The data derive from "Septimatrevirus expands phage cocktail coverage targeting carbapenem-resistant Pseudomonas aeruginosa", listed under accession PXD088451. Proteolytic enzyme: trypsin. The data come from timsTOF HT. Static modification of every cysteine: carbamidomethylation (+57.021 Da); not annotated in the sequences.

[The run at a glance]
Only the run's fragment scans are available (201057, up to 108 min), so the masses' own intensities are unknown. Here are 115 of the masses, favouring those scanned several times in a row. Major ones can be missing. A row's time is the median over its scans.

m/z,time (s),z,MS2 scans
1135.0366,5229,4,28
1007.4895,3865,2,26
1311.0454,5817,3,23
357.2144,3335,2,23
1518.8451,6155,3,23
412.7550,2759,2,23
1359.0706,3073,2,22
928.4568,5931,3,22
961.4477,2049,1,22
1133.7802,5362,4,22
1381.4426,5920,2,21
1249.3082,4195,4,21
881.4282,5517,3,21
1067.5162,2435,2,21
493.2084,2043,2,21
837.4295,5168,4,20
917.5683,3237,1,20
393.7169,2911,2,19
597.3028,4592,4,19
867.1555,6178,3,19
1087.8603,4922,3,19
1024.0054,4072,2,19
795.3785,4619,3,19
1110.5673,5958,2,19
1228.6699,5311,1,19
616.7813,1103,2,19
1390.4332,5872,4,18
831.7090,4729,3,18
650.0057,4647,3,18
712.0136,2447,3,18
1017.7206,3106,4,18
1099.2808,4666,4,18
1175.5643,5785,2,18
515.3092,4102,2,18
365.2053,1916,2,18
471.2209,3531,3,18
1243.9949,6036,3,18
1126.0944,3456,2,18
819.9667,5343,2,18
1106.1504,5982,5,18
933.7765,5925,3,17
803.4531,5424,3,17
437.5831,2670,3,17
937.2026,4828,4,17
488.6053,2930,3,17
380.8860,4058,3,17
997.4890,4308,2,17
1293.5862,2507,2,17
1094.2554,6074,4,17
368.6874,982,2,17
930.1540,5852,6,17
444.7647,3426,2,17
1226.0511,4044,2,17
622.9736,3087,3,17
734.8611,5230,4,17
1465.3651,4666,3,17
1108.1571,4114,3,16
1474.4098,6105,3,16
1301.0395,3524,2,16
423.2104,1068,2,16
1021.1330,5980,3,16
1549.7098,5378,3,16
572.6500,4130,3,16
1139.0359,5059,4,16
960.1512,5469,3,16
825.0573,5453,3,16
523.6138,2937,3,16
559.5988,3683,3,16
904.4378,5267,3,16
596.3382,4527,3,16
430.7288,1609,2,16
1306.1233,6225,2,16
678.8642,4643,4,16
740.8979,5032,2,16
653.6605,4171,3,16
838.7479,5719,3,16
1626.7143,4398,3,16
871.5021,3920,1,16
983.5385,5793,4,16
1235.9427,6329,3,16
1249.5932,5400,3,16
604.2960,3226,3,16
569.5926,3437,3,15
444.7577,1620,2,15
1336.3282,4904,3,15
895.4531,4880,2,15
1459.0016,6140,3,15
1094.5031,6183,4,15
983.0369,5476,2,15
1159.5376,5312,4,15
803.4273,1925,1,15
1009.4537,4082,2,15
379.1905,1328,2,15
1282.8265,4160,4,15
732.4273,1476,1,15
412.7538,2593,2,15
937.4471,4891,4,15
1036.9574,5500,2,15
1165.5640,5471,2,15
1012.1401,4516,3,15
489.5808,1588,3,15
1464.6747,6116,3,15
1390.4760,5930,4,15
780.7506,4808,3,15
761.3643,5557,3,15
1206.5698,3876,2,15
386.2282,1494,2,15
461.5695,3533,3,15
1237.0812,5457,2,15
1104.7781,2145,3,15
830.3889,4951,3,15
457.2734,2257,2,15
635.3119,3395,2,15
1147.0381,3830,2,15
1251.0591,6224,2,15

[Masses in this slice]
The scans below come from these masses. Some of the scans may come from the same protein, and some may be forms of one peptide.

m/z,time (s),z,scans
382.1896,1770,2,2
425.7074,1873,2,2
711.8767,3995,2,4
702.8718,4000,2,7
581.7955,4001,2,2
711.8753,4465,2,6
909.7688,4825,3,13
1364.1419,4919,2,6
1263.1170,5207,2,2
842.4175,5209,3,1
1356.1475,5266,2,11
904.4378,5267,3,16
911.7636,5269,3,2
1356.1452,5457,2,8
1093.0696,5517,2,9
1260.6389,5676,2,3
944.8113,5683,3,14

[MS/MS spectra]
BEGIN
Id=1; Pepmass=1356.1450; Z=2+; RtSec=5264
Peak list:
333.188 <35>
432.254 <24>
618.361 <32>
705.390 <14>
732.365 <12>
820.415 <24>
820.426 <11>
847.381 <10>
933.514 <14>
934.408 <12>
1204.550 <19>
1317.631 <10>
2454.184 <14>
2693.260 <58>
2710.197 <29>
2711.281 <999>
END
Suggested sequence: ADAVFDLDSGNVISDQMLDSSVVSAR (0.90)
Protein: Uncharacterized protein (A0A6M4B741, Pseudomonas phage Epa15)
Interpreted peaks: 333.19 is y3; 432.25 is y4; 618.36 is y6; 705.39 is y7; 732.37 is b7; 820.42 is y8; 847.38 is b8; 933.51 is y9; 934.41 is b9; 1204.55 is b12; 1317.63 is b13; 2454.18 is y23; 2711.28 is parent

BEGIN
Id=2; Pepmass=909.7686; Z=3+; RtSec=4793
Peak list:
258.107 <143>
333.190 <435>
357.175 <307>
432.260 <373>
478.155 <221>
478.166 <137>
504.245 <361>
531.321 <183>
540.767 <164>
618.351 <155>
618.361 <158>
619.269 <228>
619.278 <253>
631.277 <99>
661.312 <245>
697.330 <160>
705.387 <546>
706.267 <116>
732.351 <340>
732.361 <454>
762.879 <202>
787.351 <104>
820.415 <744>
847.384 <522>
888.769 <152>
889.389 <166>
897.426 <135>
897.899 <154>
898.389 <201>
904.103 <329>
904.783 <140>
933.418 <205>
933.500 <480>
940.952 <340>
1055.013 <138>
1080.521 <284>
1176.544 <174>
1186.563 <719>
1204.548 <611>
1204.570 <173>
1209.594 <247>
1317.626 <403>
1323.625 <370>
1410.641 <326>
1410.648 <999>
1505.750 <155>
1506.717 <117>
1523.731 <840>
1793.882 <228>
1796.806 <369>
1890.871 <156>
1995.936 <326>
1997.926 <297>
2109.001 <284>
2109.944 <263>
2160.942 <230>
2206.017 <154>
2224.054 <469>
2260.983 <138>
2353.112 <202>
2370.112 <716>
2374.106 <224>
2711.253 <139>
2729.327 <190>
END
Against scan 1, this peptide measures about 16.01 Da heavier. Recurring here: that scan's b12, b13, y3, y4, y6, y7, y8 and y9.
Suggested sequence: ADAVFDLDSGNVISDQM[Oxidation]LDSSVVSAR (0.99)
Protein: Uncharacterized protein (A0A6M4B741, Pseudomonas phage Epa15)
Interpreted peaks: 258.11 is b3; 333.19 is y3; 357.18 is b4; 432.26 is y4; 504.25 is b5; 531.32 is y5; 540.77 is y10 2+; 618.36 is y6; 619.27 is b6; 697.33 is y13-NH3 2+; 705.39 is y7; 732.36 is b7; 820.42 is y8; 847.38 is b8; 897.43 is y17 2+; 904.10 is parent-NH3 3+; 933.50 is y9; 940.95 is y18 2+; 1055.01 is y20 2+; 1080.52 is y10; 1204.55 is b12; 1317.63 is b13; 1323.63 is y12; 1410.65 is y13; 1505.75 is y14-H2O; 1506.72 is y14-NH3; 1523.73 is y14; 1793.88 is y17; 1890.87 is b18-NH3; 1995.94 is y19; 2109.00 is y20; 2109.94 is b20; 2206.02 is y21-H2O; 2224.05 is y21; 2353.11 is y22-H2O

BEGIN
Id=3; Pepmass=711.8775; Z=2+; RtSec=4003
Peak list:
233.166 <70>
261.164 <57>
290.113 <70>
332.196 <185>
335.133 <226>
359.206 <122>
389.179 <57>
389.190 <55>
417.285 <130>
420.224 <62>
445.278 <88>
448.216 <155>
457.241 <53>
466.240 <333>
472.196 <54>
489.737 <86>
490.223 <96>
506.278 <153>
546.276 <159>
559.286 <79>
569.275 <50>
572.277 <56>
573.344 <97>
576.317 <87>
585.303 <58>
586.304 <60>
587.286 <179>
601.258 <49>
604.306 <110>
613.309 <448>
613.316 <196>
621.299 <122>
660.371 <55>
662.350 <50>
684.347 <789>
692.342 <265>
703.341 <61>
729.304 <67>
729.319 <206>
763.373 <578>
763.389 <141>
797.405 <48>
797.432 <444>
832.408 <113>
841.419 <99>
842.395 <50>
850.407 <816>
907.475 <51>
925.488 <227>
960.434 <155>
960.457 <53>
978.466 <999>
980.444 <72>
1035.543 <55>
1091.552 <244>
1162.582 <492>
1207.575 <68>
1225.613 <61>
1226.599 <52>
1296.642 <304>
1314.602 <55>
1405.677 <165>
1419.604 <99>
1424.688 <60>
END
Suggested sequence: FIAIQSAADFPSR (0.99)
Protein: Uncharacterized protein (A0A6M4B741, Pseudomonas phage Epa15)
Interpreted peaks: 233.17 is a2; 261.16 is b2; 332.20 is b3; 359.21 is y3; 417.29 is a4; 445.28 is b4; 489.74 is y9 2+; 506.28 is y4; 546.28 is y10 2+; 573.34 is b5; 621.30 is y5; 660.37 is b6; 692.34 is y6; 763.37 is y7; 832.41 is y8-H2O; 850.41 is y8; 960.46 is y9-H2O; 978.47 is y9; 1091.55 is y10; 1162.58 is y11

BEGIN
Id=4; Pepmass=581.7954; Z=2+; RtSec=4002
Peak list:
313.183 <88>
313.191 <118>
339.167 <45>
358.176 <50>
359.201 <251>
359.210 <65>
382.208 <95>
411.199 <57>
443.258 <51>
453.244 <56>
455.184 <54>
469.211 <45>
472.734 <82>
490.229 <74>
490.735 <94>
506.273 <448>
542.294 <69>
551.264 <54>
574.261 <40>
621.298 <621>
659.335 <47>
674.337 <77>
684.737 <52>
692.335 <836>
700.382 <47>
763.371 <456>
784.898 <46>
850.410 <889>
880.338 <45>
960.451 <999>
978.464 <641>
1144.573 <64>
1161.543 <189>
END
Against scan 3, the neutral mass is about 260.16 Da lighter. Shared peaks include scan 3's y3, y4, y5, y6, y7, y8 and y9. Moved by the same mass: that scan's b5 to 313.18 (b3 here).
Suggested sequence: AIQSAADFPSR (0.99)
Protein: Uncharacterized protein (A0A6M4B741, Pseudomonas phage Epa15)
Interpreted peaks: 313.18 is b3; 359.20 is y3; 382.21 is b4-H2O; 453.24 is b5-H2O; 506.27 is y4; 542.29 is b6; 621.30 is y5; 674.34 is y6-H2O; 692.34 is y6; 763.37 is y7; 850.41 is y8; 960.45 is y9-H2O; 978.46 is y9

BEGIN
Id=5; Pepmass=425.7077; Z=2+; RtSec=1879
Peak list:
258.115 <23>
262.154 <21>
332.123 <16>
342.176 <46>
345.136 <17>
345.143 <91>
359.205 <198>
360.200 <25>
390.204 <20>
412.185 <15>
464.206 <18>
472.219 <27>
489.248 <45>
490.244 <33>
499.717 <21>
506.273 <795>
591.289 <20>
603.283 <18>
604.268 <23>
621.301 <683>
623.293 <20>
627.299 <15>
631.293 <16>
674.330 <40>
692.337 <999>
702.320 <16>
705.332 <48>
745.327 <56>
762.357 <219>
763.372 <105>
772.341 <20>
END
Compared with scan 4, the neutral mass is about 312.18 Da lighter. Recurring here: scan 4's y3, y4, y5, y6 and y7.
Suggested sequence: SAADFPSR (0.99)
Protein: Uncharacterized protein (A0A6M4B741, Pseudomonas phage Epa15)
Interpreted peaks: 262.15 is y2; 342.18 is y3-NH3; 345.14 is b4; 359.21 is y3; 489.25 is y4-NH3; 506.27 is y4; 603.28 is y5-H2O; 604.27 is y5-NH3; 621.30 is y5; 674.33 is y6-H2O; 692.34 is y6; 763.37 is y7

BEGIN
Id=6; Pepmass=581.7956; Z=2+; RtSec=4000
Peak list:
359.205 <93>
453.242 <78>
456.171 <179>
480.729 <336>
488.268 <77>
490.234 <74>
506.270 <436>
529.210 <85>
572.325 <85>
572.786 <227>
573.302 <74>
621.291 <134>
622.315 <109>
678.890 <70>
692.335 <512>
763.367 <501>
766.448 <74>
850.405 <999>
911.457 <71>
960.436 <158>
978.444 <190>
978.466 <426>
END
The same precursor as scan 4 and at about the same time. Shared peaks include scan 4's y3, y4, y5, y6, y7, y8 and y9.
Suggested sequence: AIQSAADFPSR (0.99)
Protein: Uncharacterized protein (A0A6M4B741, Pseudomonas phage Epa15)
Interpreted peaks: 359.21 is y3; 453.24 is b5-H2O; 480.73 is y9-H2O 2+; 488.27 is y4-H2O; 506.27 is y4; 572.79 is parent-H2O 2+; 621.29 is y5; 692.34 is y6; 763.37 is y7; 850.41 is y8; 960.44 is y9-H2O; 978.47 is y9

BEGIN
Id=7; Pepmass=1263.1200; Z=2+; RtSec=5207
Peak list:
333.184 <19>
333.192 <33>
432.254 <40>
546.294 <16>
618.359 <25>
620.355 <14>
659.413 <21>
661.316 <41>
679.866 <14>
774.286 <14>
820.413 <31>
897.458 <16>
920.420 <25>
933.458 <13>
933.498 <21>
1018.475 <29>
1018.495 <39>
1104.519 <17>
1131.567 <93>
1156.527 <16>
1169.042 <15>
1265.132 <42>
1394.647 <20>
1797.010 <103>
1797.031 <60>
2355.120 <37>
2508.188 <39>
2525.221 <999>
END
Relative to scan 1, the neutral mass is about 186.05 Da lighter. The peaks in common include that scan's y3, y4, y6, y8 and y9. Shifted by that mass: that scan's b8 to 661.32 (b6 here), b13 to 1131.57 (b11 here).
Suggested sequence: AVFDLDSGNVISDQMLDSSVVSAR (0.90)
Protein: Uncharacterized protein (A0A6M4B741, Pseudomonas phage Epa15)
Interpreted peaks: 333.19 is y3; 432.25 is y4; 546.29 is b5; 618.36 is y6; 661.32 is b6; 820.41 is y8; 933.50 is y9; 1018.48 is b10; 1104.52 is y21 2+; 1131.57 is b11; 1169.04 is y22-H2O 2+; 1394.65 is y13; 2355.12 is y22; 2525.22 is parent

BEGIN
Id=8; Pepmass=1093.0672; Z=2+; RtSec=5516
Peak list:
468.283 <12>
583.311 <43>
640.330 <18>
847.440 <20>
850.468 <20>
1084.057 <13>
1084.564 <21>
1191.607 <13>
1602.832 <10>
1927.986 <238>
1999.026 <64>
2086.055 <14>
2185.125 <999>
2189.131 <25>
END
Suggested sequence: VSAPIDGPLGSGSTVTFSFFAK (0.90)
Protein: Uncharacterized protein (A0A6M4B741, Pseudomonas phage Epa15)
Interpreted peaks: 468.28 is b5; 583.31 is b6; 640.33 is b7; 847.44 is y7; 850.47 is b9; 1084.06 is parent-H2O 2+; 1084.56 is parent-H2O 2+ isotope; 1191.61 is y11; 1602.83 is y16; 1927.99 is y19; 1999.03 is y20; 2086.06 is y21; 2185.13 is parent

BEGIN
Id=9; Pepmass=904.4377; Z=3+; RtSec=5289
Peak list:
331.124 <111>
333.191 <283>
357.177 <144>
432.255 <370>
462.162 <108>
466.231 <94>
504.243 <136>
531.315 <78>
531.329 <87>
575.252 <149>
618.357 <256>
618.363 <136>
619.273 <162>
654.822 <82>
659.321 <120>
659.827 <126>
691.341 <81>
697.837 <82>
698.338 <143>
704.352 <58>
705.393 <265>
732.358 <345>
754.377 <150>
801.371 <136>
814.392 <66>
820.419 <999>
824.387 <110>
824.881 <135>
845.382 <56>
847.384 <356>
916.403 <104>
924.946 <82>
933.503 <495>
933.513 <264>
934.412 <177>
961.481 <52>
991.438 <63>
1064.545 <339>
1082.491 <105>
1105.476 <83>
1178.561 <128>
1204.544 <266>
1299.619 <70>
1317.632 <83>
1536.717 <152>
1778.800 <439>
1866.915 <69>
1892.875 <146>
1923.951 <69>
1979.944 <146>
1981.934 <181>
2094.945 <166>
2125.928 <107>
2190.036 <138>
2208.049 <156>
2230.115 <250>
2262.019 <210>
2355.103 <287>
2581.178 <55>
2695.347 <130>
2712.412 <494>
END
The same neutral mass as scan 1, at another charge and at about the same time. Recurring here: that scan's b12, b13, y3, y4, y6, y7, y8 and y9.
Suggested sequence: ADAVFDLDSGNVISDQMLDSSVVSAR (0.99)
Protein: Uncharacterized protein (A0A6M4B741, Pseudomonas phage Epa15)
Interpreted peaks: 331.12 is internal SDQ; 333.19 is y3; 357.18 is b4; 432.26 is y4; 504.24 is b5; 531.33 is y5; 618.36 is y6; 619.27 is b6; 697.84 is y13 2+; 705.39 is y7; 732.36 is b7; 754.38 is y14 2+; 820.42 is y8; 847.38 is b8; 916.40 is b9-H2O; 933.50 is y9; 934.41 is b9; 991.44 is b10; 1064.55 is y10; 1105.48 is b11; 1204.54 is b12; 1299.62 is b13-H2O; 1317.63 is b13; 1778.80 is b17; 1979.94 is y19; 2190.04 is y21-H2O; 2208.05 is y21; 2262.02 is b22-H2O; 2355.10 is y22

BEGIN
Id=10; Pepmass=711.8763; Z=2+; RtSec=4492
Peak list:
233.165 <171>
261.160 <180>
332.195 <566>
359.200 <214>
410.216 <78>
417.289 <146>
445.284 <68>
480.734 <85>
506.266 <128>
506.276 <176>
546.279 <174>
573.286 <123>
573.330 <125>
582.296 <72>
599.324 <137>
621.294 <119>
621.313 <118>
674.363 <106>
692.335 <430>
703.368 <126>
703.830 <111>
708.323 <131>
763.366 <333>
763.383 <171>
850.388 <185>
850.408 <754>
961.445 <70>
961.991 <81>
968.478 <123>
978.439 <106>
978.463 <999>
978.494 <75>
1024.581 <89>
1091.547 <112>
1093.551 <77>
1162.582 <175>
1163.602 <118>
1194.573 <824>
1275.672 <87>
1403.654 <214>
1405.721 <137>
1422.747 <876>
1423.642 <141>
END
The same precursor as scan 3, but 8 min later. The peaks in common include scan 3's y5, y6, y7, y8, y9, y10, y10 2+ and y11.
Suggested sequence: FIAIQSAADFPSR (0.99)
Protein: Uncharacterized protein (A0A6M4B741, Pseudomonas phage Epa15)
Interpreted peaks: 233.17 is a2; 261.16 is b2; 332.20 is b3; 359.20 is y3; 417.29 is a4; 445.28 is b4; 480.73 is y9-H2O 2+; 506.28 is y4; 546.28 is y10 2+; 573.29 is y11-NH3 2+; 573.33 is b5; 621.29 is y5; 692.34 is y6; 703.37 is parent-NH3 2+; 763.37 is y7; 850.41 is y8; 961.45 is y9-NH3; 978.46 is y9; 1091.55 is y10; 1162.58 is y11; 1275.67 is y12

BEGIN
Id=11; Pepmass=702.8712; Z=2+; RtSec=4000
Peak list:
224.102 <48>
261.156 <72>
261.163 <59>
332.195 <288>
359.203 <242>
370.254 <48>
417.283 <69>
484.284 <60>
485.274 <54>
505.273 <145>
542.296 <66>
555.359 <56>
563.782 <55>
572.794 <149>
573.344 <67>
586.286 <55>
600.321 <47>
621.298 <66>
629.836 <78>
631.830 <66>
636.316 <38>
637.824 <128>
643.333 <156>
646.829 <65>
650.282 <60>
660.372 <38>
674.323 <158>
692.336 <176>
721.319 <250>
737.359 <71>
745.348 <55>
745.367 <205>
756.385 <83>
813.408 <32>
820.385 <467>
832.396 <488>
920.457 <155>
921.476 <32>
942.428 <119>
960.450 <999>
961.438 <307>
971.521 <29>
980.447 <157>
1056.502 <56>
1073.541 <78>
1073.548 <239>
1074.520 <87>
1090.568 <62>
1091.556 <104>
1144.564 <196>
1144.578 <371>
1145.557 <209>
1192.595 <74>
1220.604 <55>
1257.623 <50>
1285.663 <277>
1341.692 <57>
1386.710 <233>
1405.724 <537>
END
Suggested sequence: unassigned

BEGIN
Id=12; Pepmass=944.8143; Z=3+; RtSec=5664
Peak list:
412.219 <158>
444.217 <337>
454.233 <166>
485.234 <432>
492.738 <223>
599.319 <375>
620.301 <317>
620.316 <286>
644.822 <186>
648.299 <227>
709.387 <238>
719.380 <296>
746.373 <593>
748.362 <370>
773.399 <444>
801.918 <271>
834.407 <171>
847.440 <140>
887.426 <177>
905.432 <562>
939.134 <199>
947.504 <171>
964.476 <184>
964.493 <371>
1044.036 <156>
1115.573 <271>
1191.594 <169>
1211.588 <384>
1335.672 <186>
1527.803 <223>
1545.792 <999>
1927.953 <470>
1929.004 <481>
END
Against scan 8, the neutral mass is about 647.30 Da heavier. Shared peaks include scan 8's y7, y11 and y19. Shifted by that mass: scan 8's b5 to 1115.57 (b12 here).
Suggested sequence: PAGSTAYVSAPIDGPLGSGSTVTFSFFAK (0.90)
Protein: Uncharacterized protein (A0A6M4B741, Pseudomonas phage Epa15)
Interpreted peaks: 412.22 is internal PLGSG; 485.23 is b6; 599.32 is y5; 620.30 is a7; 648.30 is b7; 746.37 is y6; 773.40 is y15 2+; 801.92 is y16 2+; 834.41 is b9; 847.44 is y7; 887.43 is b10-H2O; 905.43 is b10; 939.13 is parent-NH3 3+; 964.49 is y19 2+; 1115.57 is b12; 1191.59 is y11; 1335.67 is y13; 1527.80 is y15-H2O; 1545.79 is y15; 1927.95 is y19

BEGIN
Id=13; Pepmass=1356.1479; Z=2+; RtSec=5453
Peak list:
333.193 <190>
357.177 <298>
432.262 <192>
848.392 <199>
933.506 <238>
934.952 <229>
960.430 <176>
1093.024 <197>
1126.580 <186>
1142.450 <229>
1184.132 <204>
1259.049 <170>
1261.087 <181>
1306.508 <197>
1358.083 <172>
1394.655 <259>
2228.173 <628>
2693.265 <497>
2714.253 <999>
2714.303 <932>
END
Same precursor as scan 1, but 3 min later. Shared peaks include that scan's y3, y4 and y9.
Suggested sequence: ADAVFDLDSGNVISDQMLDSSVVSAR (0.60)
Protein: Uncharacterized protein (A0A6M4B741, Pseudomonas phage Epa15), if the peptide is right
Interpreted peaks: 333.19 is y3; 357.18 is b4; 432.26 is y4; 933.51 is y9; 1394.66 is y13

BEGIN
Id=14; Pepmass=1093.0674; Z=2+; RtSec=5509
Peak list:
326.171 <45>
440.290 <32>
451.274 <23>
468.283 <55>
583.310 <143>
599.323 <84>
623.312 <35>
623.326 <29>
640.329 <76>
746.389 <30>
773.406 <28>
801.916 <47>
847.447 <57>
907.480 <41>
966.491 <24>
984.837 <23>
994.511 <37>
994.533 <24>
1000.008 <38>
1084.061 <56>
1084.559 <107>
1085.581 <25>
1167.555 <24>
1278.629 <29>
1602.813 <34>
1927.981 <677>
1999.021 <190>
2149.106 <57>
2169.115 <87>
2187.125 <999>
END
Same precursor as scan 8 and at about the same time. Recurring here: scan 8's b5, b6, b7, y7, y16, y19 and y20.
Suggested sequence: VSAPIDGPLGSGSTVTFSFFAK (0.90)
Protein: Uncharacterized protein (A0A6M4B741, Pseudomonas phage Epa15)
Interpreted peaks: 326.17 is internal PID; 440.29 is a5; 468.28 is b5; 583.31 is b6; 599.32 is y5; 640.33 is b7; 746.39 is y6; 773.41 is y15 2+; 801.92 is y16 2+; 847.45 is y7; 907.48 is b10; 994.51 is b11; 1000.01 is y20 2+; 1084.06 is parent-H2O 2+; 1084.56 is parent-NH3 2+; 1278.63 is y12; 1602.81 is y16; 1927.98 is y19; 1999.02 is y20

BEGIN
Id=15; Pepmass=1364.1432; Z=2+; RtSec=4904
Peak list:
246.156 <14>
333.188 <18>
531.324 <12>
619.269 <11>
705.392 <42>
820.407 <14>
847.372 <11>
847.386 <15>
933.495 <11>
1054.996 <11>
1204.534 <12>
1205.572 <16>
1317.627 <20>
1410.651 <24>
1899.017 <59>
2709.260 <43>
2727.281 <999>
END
The same neutral mass as scan 2, at another charge, but 2 min later. Recurring here: that scan's b13, y3, y5, y7, y8, y9, y13 and y20 2+.
Suggested sequence: ADAVFDLDSGNVISDQM[Oxidation]LDSSVVSAR (0.90)
Protein: Uncharacterized protein (A0A6M4B741, Pseudomonas phage Epa15)
Interpreted peaks: 246.16 is y2; 333.19 is y3; 531.32 is y5; 619.27 is b6; 705.39 is y7; 820.41 is y8; 847.39 is b8; 933.50 is y9; 1055.00 is y20 2+; 1204.53 is b12; 1317.63 is b13; 1410.65 is y13; 2727.28 is parent

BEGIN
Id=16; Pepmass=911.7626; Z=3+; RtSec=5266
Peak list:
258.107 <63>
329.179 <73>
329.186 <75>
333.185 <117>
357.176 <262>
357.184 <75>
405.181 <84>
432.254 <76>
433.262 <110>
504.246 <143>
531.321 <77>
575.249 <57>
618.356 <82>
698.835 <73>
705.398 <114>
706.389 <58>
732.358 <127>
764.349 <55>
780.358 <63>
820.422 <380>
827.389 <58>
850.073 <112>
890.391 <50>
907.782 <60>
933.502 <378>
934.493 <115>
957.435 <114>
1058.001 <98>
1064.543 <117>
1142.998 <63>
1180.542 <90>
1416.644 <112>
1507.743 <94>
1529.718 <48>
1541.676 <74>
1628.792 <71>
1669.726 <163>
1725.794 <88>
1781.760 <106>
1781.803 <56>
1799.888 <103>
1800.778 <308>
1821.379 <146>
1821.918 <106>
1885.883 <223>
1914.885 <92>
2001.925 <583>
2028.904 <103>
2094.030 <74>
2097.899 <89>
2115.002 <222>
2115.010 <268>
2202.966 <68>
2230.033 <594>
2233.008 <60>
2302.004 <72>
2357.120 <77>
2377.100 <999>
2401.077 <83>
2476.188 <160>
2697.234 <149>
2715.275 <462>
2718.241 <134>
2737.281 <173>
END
Compared with scan 9, the neutral mass is about 21.97 Da heavier. Shared peaks include scan 9's y3, y4, y5, y6, y7, y8, y9 and y10. Moved by the same mass: that scan's b17 to 1800.78, y19 to 2001.93, y21 to 2230.03, y22 to 2377.10.
Suggested sequence: ADAVFDLDSGNVISDQMLDSSVVSAR + a sodium ion in place of a proton (+21.982 Da) (site open) (0.90)
Protein: Uncharacterized protein (A0A6M4B741, Pseudomonas phage Epa15)
Interpreted peaks: 258.11 is b3; 333.19 is y3; 357.18 is b4; 432.25 is y4; 504.25 is b5; 531.32 is y5; 618.36 is y6; 705.40 is y7; 732.36 is b7; 820.42 is y8; 933.50 is y9; 1058.00 is y20 2+; 1064.54 is y10; 1180.54 is y22-NH3 2+; 1416.64 is y13; 1529.72 is y14; 1541.68 is b15; 1628.79 is y15; 1669.73 is b16; 1725.79 is y16-NH3; 1799.89 is y17; 1800.78 is b17; 2001.93 is y19; 2028.90 is b19; 2097.90 is b20-H2O; 2115.00 is y20; 2202.97 is b21; 2230.03 is y21; 2302.00 is b22; 2377.10 is y22; 2401.08 is b23; 2476.19 is y23

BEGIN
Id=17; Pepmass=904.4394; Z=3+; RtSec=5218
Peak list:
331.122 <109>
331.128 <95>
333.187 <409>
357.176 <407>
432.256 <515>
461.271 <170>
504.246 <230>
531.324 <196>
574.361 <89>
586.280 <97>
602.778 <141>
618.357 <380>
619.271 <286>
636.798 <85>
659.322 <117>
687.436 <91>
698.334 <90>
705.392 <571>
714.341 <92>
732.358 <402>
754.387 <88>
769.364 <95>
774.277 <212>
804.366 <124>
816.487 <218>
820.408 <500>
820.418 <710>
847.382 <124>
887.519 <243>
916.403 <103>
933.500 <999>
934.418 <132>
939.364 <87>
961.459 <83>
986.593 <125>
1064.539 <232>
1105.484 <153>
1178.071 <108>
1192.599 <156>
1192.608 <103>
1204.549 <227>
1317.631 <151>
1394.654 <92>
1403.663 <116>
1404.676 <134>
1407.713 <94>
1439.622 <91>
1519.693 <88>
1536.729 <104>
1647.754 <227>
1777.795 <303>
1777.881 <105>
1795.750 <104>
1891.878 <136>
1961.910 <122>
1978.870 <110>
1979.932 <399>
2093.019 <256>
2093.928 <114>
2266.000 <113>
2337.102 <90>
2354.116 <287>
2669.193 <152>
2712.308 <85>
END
The same precursor as scan 9. The peaks in common include scan 9's y4, y5, y6, y7, y8, y9, y10 and y19.
Suggested sequence: ADAVFDLDSGNVISDQMLDSSVVSAR (0.99)
Protein: Uncharacterized protein (A0A6M4B741, Pseudomonas phage Epa15)
Interpreted peaks: 331.13 is internal SDQ; 333.19 is y3; 357.18 is b4; 432.26 is y4; 504.25 is b5; 531.32 is y5; 618.36 is y6; 619.27 is b6; 705.39 is y7; 714.34 is b7-H2O; 732.36 is b7; 820.42 is y8; 847.38 is b8; 916.40 is b9-H2O; 933.50 is y9; 934.42 is b9; 1064.54 is y10; 1105.48 is b11; 1178.07 is y22 2+; 1192.60 is y11; 1204.55 is b12; 1317.63 is b13; 1394.65 is y13; 1404.68 is b14; 1519.69 is b15; 1647.75 is b16; 1777.88 is y17; 1891.88 is b18; 1961.91 is y19-H2O; 1979.93 is y19; 2093.02 is y20; 2093.93 is b20; 2337.10 is y22-H2O

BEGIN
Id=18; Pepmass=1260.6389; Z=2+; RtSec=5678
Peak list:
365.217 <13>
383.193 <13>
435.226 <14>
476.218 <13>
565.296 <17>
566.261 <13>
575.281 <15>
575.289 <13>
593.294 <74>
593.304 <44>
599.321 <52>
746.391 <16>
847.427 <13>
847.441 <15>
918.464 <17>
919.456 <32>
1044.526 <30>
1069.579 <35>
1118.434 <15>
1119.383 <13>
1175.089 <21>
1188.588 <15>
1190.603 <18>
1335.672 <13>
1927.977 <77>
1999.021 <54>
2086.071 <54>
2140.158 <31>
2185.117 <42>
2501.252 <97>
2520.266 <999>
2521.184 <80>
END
Relative to scan 12, this peptide measures about 312.16 Da lighter. Shared peaks include scan 12's y5, y7, y13 and y19.
Suggested sequence: TAYVSAPIDGPLGSGSTVTFSFFAK (0.90)
Protein: Uncharacterized protein (A0A6M4B741, Pseudomonas phage Epa15)
Interpreted peaks: 365.22 is y3; 383.19 is internal PIDG; 435.23 is b4; 575.28 is b6-H2O; 593.29 is b6; 599.32 is y5; 746.39 is y6; 847.44 is y7; 918.46 is b9; 1335.67 is y13; 1927.98 is y19; 1999.02 is y20; 2086.07 is y21; 2185.12 is y22; 2520.27 is parent

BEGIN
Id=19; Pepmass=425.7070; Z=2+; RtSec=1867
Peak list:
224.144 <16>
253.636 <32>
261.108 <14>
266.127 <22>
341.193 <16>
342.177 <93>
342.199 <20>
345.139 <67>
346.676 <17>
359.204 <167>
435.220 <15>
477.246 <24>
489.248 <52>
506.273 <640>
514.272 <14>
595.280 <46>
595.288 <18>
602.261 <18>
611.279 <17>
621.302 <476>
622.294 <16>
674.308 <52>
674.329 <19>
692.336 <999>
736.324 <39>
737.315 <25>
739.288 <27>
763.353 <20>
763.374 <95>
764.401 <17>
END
Same precursor as scan 5 and at about the same time. The peaks in common include scan 5's b4, y3, y4, y5, y6 and y7.
Suggested sequence: SAADFPSR (0.99)
Protein: Uncharacterized protein (A0A6M4B741, Pseudomonas phage Epa15)
Interpreted peaks: 253.64 is y4 2+; 341.19 is y3-H2O; 342.18 is y3-NH3; 345.14 is b4; 346.68 is y6 2+; 359.20 is y3; 489.25 is y4-NH3; 506.27 is y4; 621.30 is y5; 674.33 is y6-H2O; 692.34 is y6; 763.37 is y7

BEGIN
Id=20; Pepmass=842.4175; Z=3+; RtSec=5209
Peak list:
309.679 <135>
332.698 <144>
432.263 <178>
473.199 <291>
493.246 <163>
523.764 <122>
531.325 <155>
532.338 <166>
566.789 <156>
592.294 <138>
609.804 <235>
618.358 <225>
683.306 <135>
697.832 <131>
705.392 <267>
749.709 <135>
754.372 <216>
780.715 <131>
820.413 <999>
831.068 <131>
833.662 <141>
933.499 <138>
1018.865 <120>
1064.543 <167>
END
The same neutral mass as scan 7, at another charge and at about the same time. Recurring here: scan 7's y4, y6, y8 and y9.
Suggested sequence: AVFDLDSGNVISDQMLDSSVVSAR (0.90)
Protein: Uncharacterized protein (A0A6M4B741, Pseudomonas phage Epa15)
Interpreted peaks: 309.68 is y6 2+; 432.26 is y4; 523.76 is y10-H2O 2+; 531.33 is y5; 618.36 is y6; 697.83 is y13 2+; 705.39 is y7; 754.37 is y14 2+; 820.41 is y8; 933.50 is y9; 1064.54 is y10

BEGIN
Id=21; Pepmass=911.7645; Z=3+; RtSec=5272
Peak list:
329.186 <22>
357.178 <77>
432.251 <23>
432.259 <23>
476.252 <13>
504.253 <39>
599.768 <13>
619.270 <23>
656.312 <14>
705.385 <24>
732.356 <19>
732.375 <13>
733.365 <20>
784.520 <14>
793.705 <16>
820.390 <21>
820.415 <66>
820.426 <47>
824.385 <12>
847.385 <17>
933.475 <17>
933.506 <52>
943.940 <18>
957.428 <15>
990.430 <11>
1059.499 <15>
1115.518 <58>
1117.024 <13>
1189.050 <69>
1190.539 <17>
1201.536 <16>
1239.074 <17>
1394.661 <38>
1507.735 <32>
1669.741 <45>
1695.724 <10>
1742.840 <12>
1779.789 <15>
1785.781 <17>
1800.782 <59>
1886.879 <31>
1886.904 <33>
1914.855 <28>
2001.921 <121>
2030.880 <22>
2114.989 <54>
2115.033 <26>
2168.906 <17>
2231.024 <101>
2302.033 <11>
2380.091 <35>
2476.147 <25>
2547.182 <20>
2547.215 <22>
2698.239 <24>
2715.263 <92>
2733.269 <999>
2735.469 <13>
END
The same neutral mass and time as scan 16, whose b22, y4, y7, y8, y9, y19, y20 and y23 are here too. So this is probably the same peptide, though this scan can't settle it alone.
Suggested sequence: unknown

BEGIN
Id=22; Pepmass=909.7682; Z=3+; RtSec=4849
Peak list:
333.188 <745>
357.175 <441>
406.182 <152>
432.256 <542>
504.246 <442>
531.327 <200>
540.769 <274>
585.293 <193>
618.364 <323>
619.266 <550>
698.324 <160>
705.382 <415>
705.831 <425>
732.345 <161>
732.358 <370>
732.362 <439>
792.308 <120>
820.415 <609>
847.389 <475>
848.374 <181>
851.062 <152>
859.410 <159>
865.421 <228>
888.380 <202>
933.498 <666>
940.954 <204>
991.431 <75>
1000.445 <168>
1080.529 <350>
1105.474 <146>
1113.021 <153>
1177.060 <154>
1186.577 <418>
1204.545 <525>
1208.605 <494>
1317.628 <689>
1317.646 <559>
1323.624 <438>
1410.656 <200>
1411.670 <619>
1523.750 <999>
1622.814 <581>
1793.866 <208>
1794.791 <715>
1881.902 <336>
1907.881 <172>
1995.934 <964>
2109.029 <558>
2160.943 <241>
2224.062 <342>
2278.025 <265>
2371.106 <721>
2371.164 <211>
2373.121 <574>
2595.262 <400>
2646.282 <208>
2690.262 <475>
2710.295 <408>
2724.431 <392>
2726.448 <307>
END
Same precursor as scan 2. Shared peaks include that scan's y12, y13, y14, y17, y18 2+, y19, y20 and y21.
Suggested sequence: ADAVFDLDSGNVISDQM[Oxidation]LDSSVVSAR (0.99)
Protein: Uncharacterized protein (A0A6M4B741, Pseudomonas phage Epa15)
Interpreted peaks: 333.19 is y3; 357.18 is b4; 432.26 is y4; 504.25 is b5; 531.33 is y5; 540.77 is y10 2+; 618.36 is y6; 619.27 is b6; 705.38 is y7; 705.83 is y13 2+; 732.36 is b7; 820.42 is y8; 847.39 is b8; 933.50 is y9; 940.95 is y18 2+; 991.43 is b10; 1080.53 is y10; 1105.47 is b11; 1177.06 is y22-H2O 2+; 1204.55 is b12; 1208.61 is y11; 1317.63 is b13; 1323.62 is y12; 1410.66 is y13; 1523.75 is y14; 1622.81 is y15; 1793.87 is y17; 1794.79 is b17; 1907.88 is b18; 1995.93 is y19; 2109.03 is y20; 2224.06 is y21; 2278.03 is b22-H2O; 2371.11 is y22

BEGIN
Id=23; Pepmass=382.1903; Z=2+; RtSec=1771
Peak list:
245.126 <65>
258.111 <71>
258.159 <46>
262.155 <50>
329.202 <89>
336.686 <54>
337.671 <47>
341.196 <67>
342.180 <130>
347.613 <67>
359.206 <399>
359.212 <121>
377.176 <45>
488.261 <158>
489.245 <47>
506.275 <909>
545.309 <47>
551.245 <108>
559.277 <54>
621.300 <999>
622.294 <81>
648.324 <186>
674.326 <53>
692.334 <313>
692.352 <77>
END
Against scan 19, this peptide measures about 87.03 Da lighter. Recurring here: scan 19's y3, y4, y5 and y6. Shifted by that mass: that scan's b4 to 258.11 (b3 here).
Suggested sequence: AADFPSR (0.99)
Protein: Uncharacterized protein (A0A6M4B741, Pseudomonas phage Epa15)
Interpreted peaks: 245.13 is y2-NH3; 258.11 is b3; 262.16 is y2; 337.67 is y6-H2O 2+; 341.20 is y3-H2O; 342.18 is y3-NH3; 359.21 is y3; 488.26 is y4-H2O; 489.25 is y4-NH3; 506.28 is y4; 621.30 is y5; 674.33 is y6-H2O; 692.33 is y6

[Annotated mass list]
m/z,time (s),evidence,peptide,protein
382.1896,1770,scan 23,AADFPSR,Uncharacterized protein (A0A6M4B741)
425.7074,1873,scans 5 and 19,SAADFPSR,Uncharacterized protein (A0A6M4B741)
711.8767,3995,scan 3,FIAIQSAADFPSR,Uncharacterized protein (A0A6M4B741)
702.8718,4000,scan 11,unknown,-
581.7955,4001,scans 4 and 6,AIQSAADFPSR,Uncharacterized protein (A0A6M4B741)
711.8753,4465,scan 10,FIAIQSAADFPSR,Uncharacterized protein (A0A6M4B741)
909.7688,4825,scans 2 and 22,ADAVFDLDSGNVISDQM[Oxidation]LDSSVVSAR,Uncharacterized protein (A0A6M4B741)
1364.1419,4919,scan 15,ADAVFDLDSGNVISDQM[Oxidation]LDSSVVSAR,Uncharacterized protein (A0A6M4B741)
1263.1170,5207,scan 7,AVFDLDSGNVISDQMLDSSVVSAR,Uncharacterized protein (A0A6M4B741)
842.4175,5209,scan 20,AVFDLDSGNVISDQMLDSSVVSAR,Uncharacterized protein (A0A6M4B741)
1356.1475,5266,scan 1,ADAVFDLDSGNVISDQMLDSSVVSAR,Uncharacterized protein (A0A6M4B741)
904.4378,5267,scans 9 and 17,ADAVFDLDSGNVISDQMLDSSVVSAR,Uncharacterized protein (A0A6M4B741)
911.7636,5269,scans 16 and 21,ADAVFDLDSGNVISDQMLDSSVVSAR + a sodium ion in place of a proton (+21.982 Da) (site open),Uncharacterized protein (A0A6M4B741)
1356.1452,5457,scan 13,ADAVFDLDSGNVISDQMLDSSVVSAR (uncertain),"Uncharacterized protein (A0A6M4B741), if the peptide is right"
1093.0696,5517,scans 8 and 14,VSAPIDGPLGSGSTVTFSFFAK,Uncharacterized protein (A0A6M4B741)
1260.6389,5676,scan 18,TAYVSAPIDGPLGSGSTVTFSFFAK,Uncharacterized protein (A0A6M4B741)
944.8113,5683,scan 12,PAGSTAYVSAPIDGPLGSGSTVTFSFFAK,Uncharacterized protein (A0A6M4B741)

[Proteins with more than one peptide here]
- Scans 1, 2, 3, 4, 5, 6, 7, 8, 9, 10, 12, 14, 15, 16, 17, 18, 19, 20, 22 and 23: 9 peptides of Uncharacterized protein (A0A6M4B741, Pseudomonas phage Epa15). These scans cover residues 250-278 and 284-322 of its 504 residues. Scan 13 may belong here too.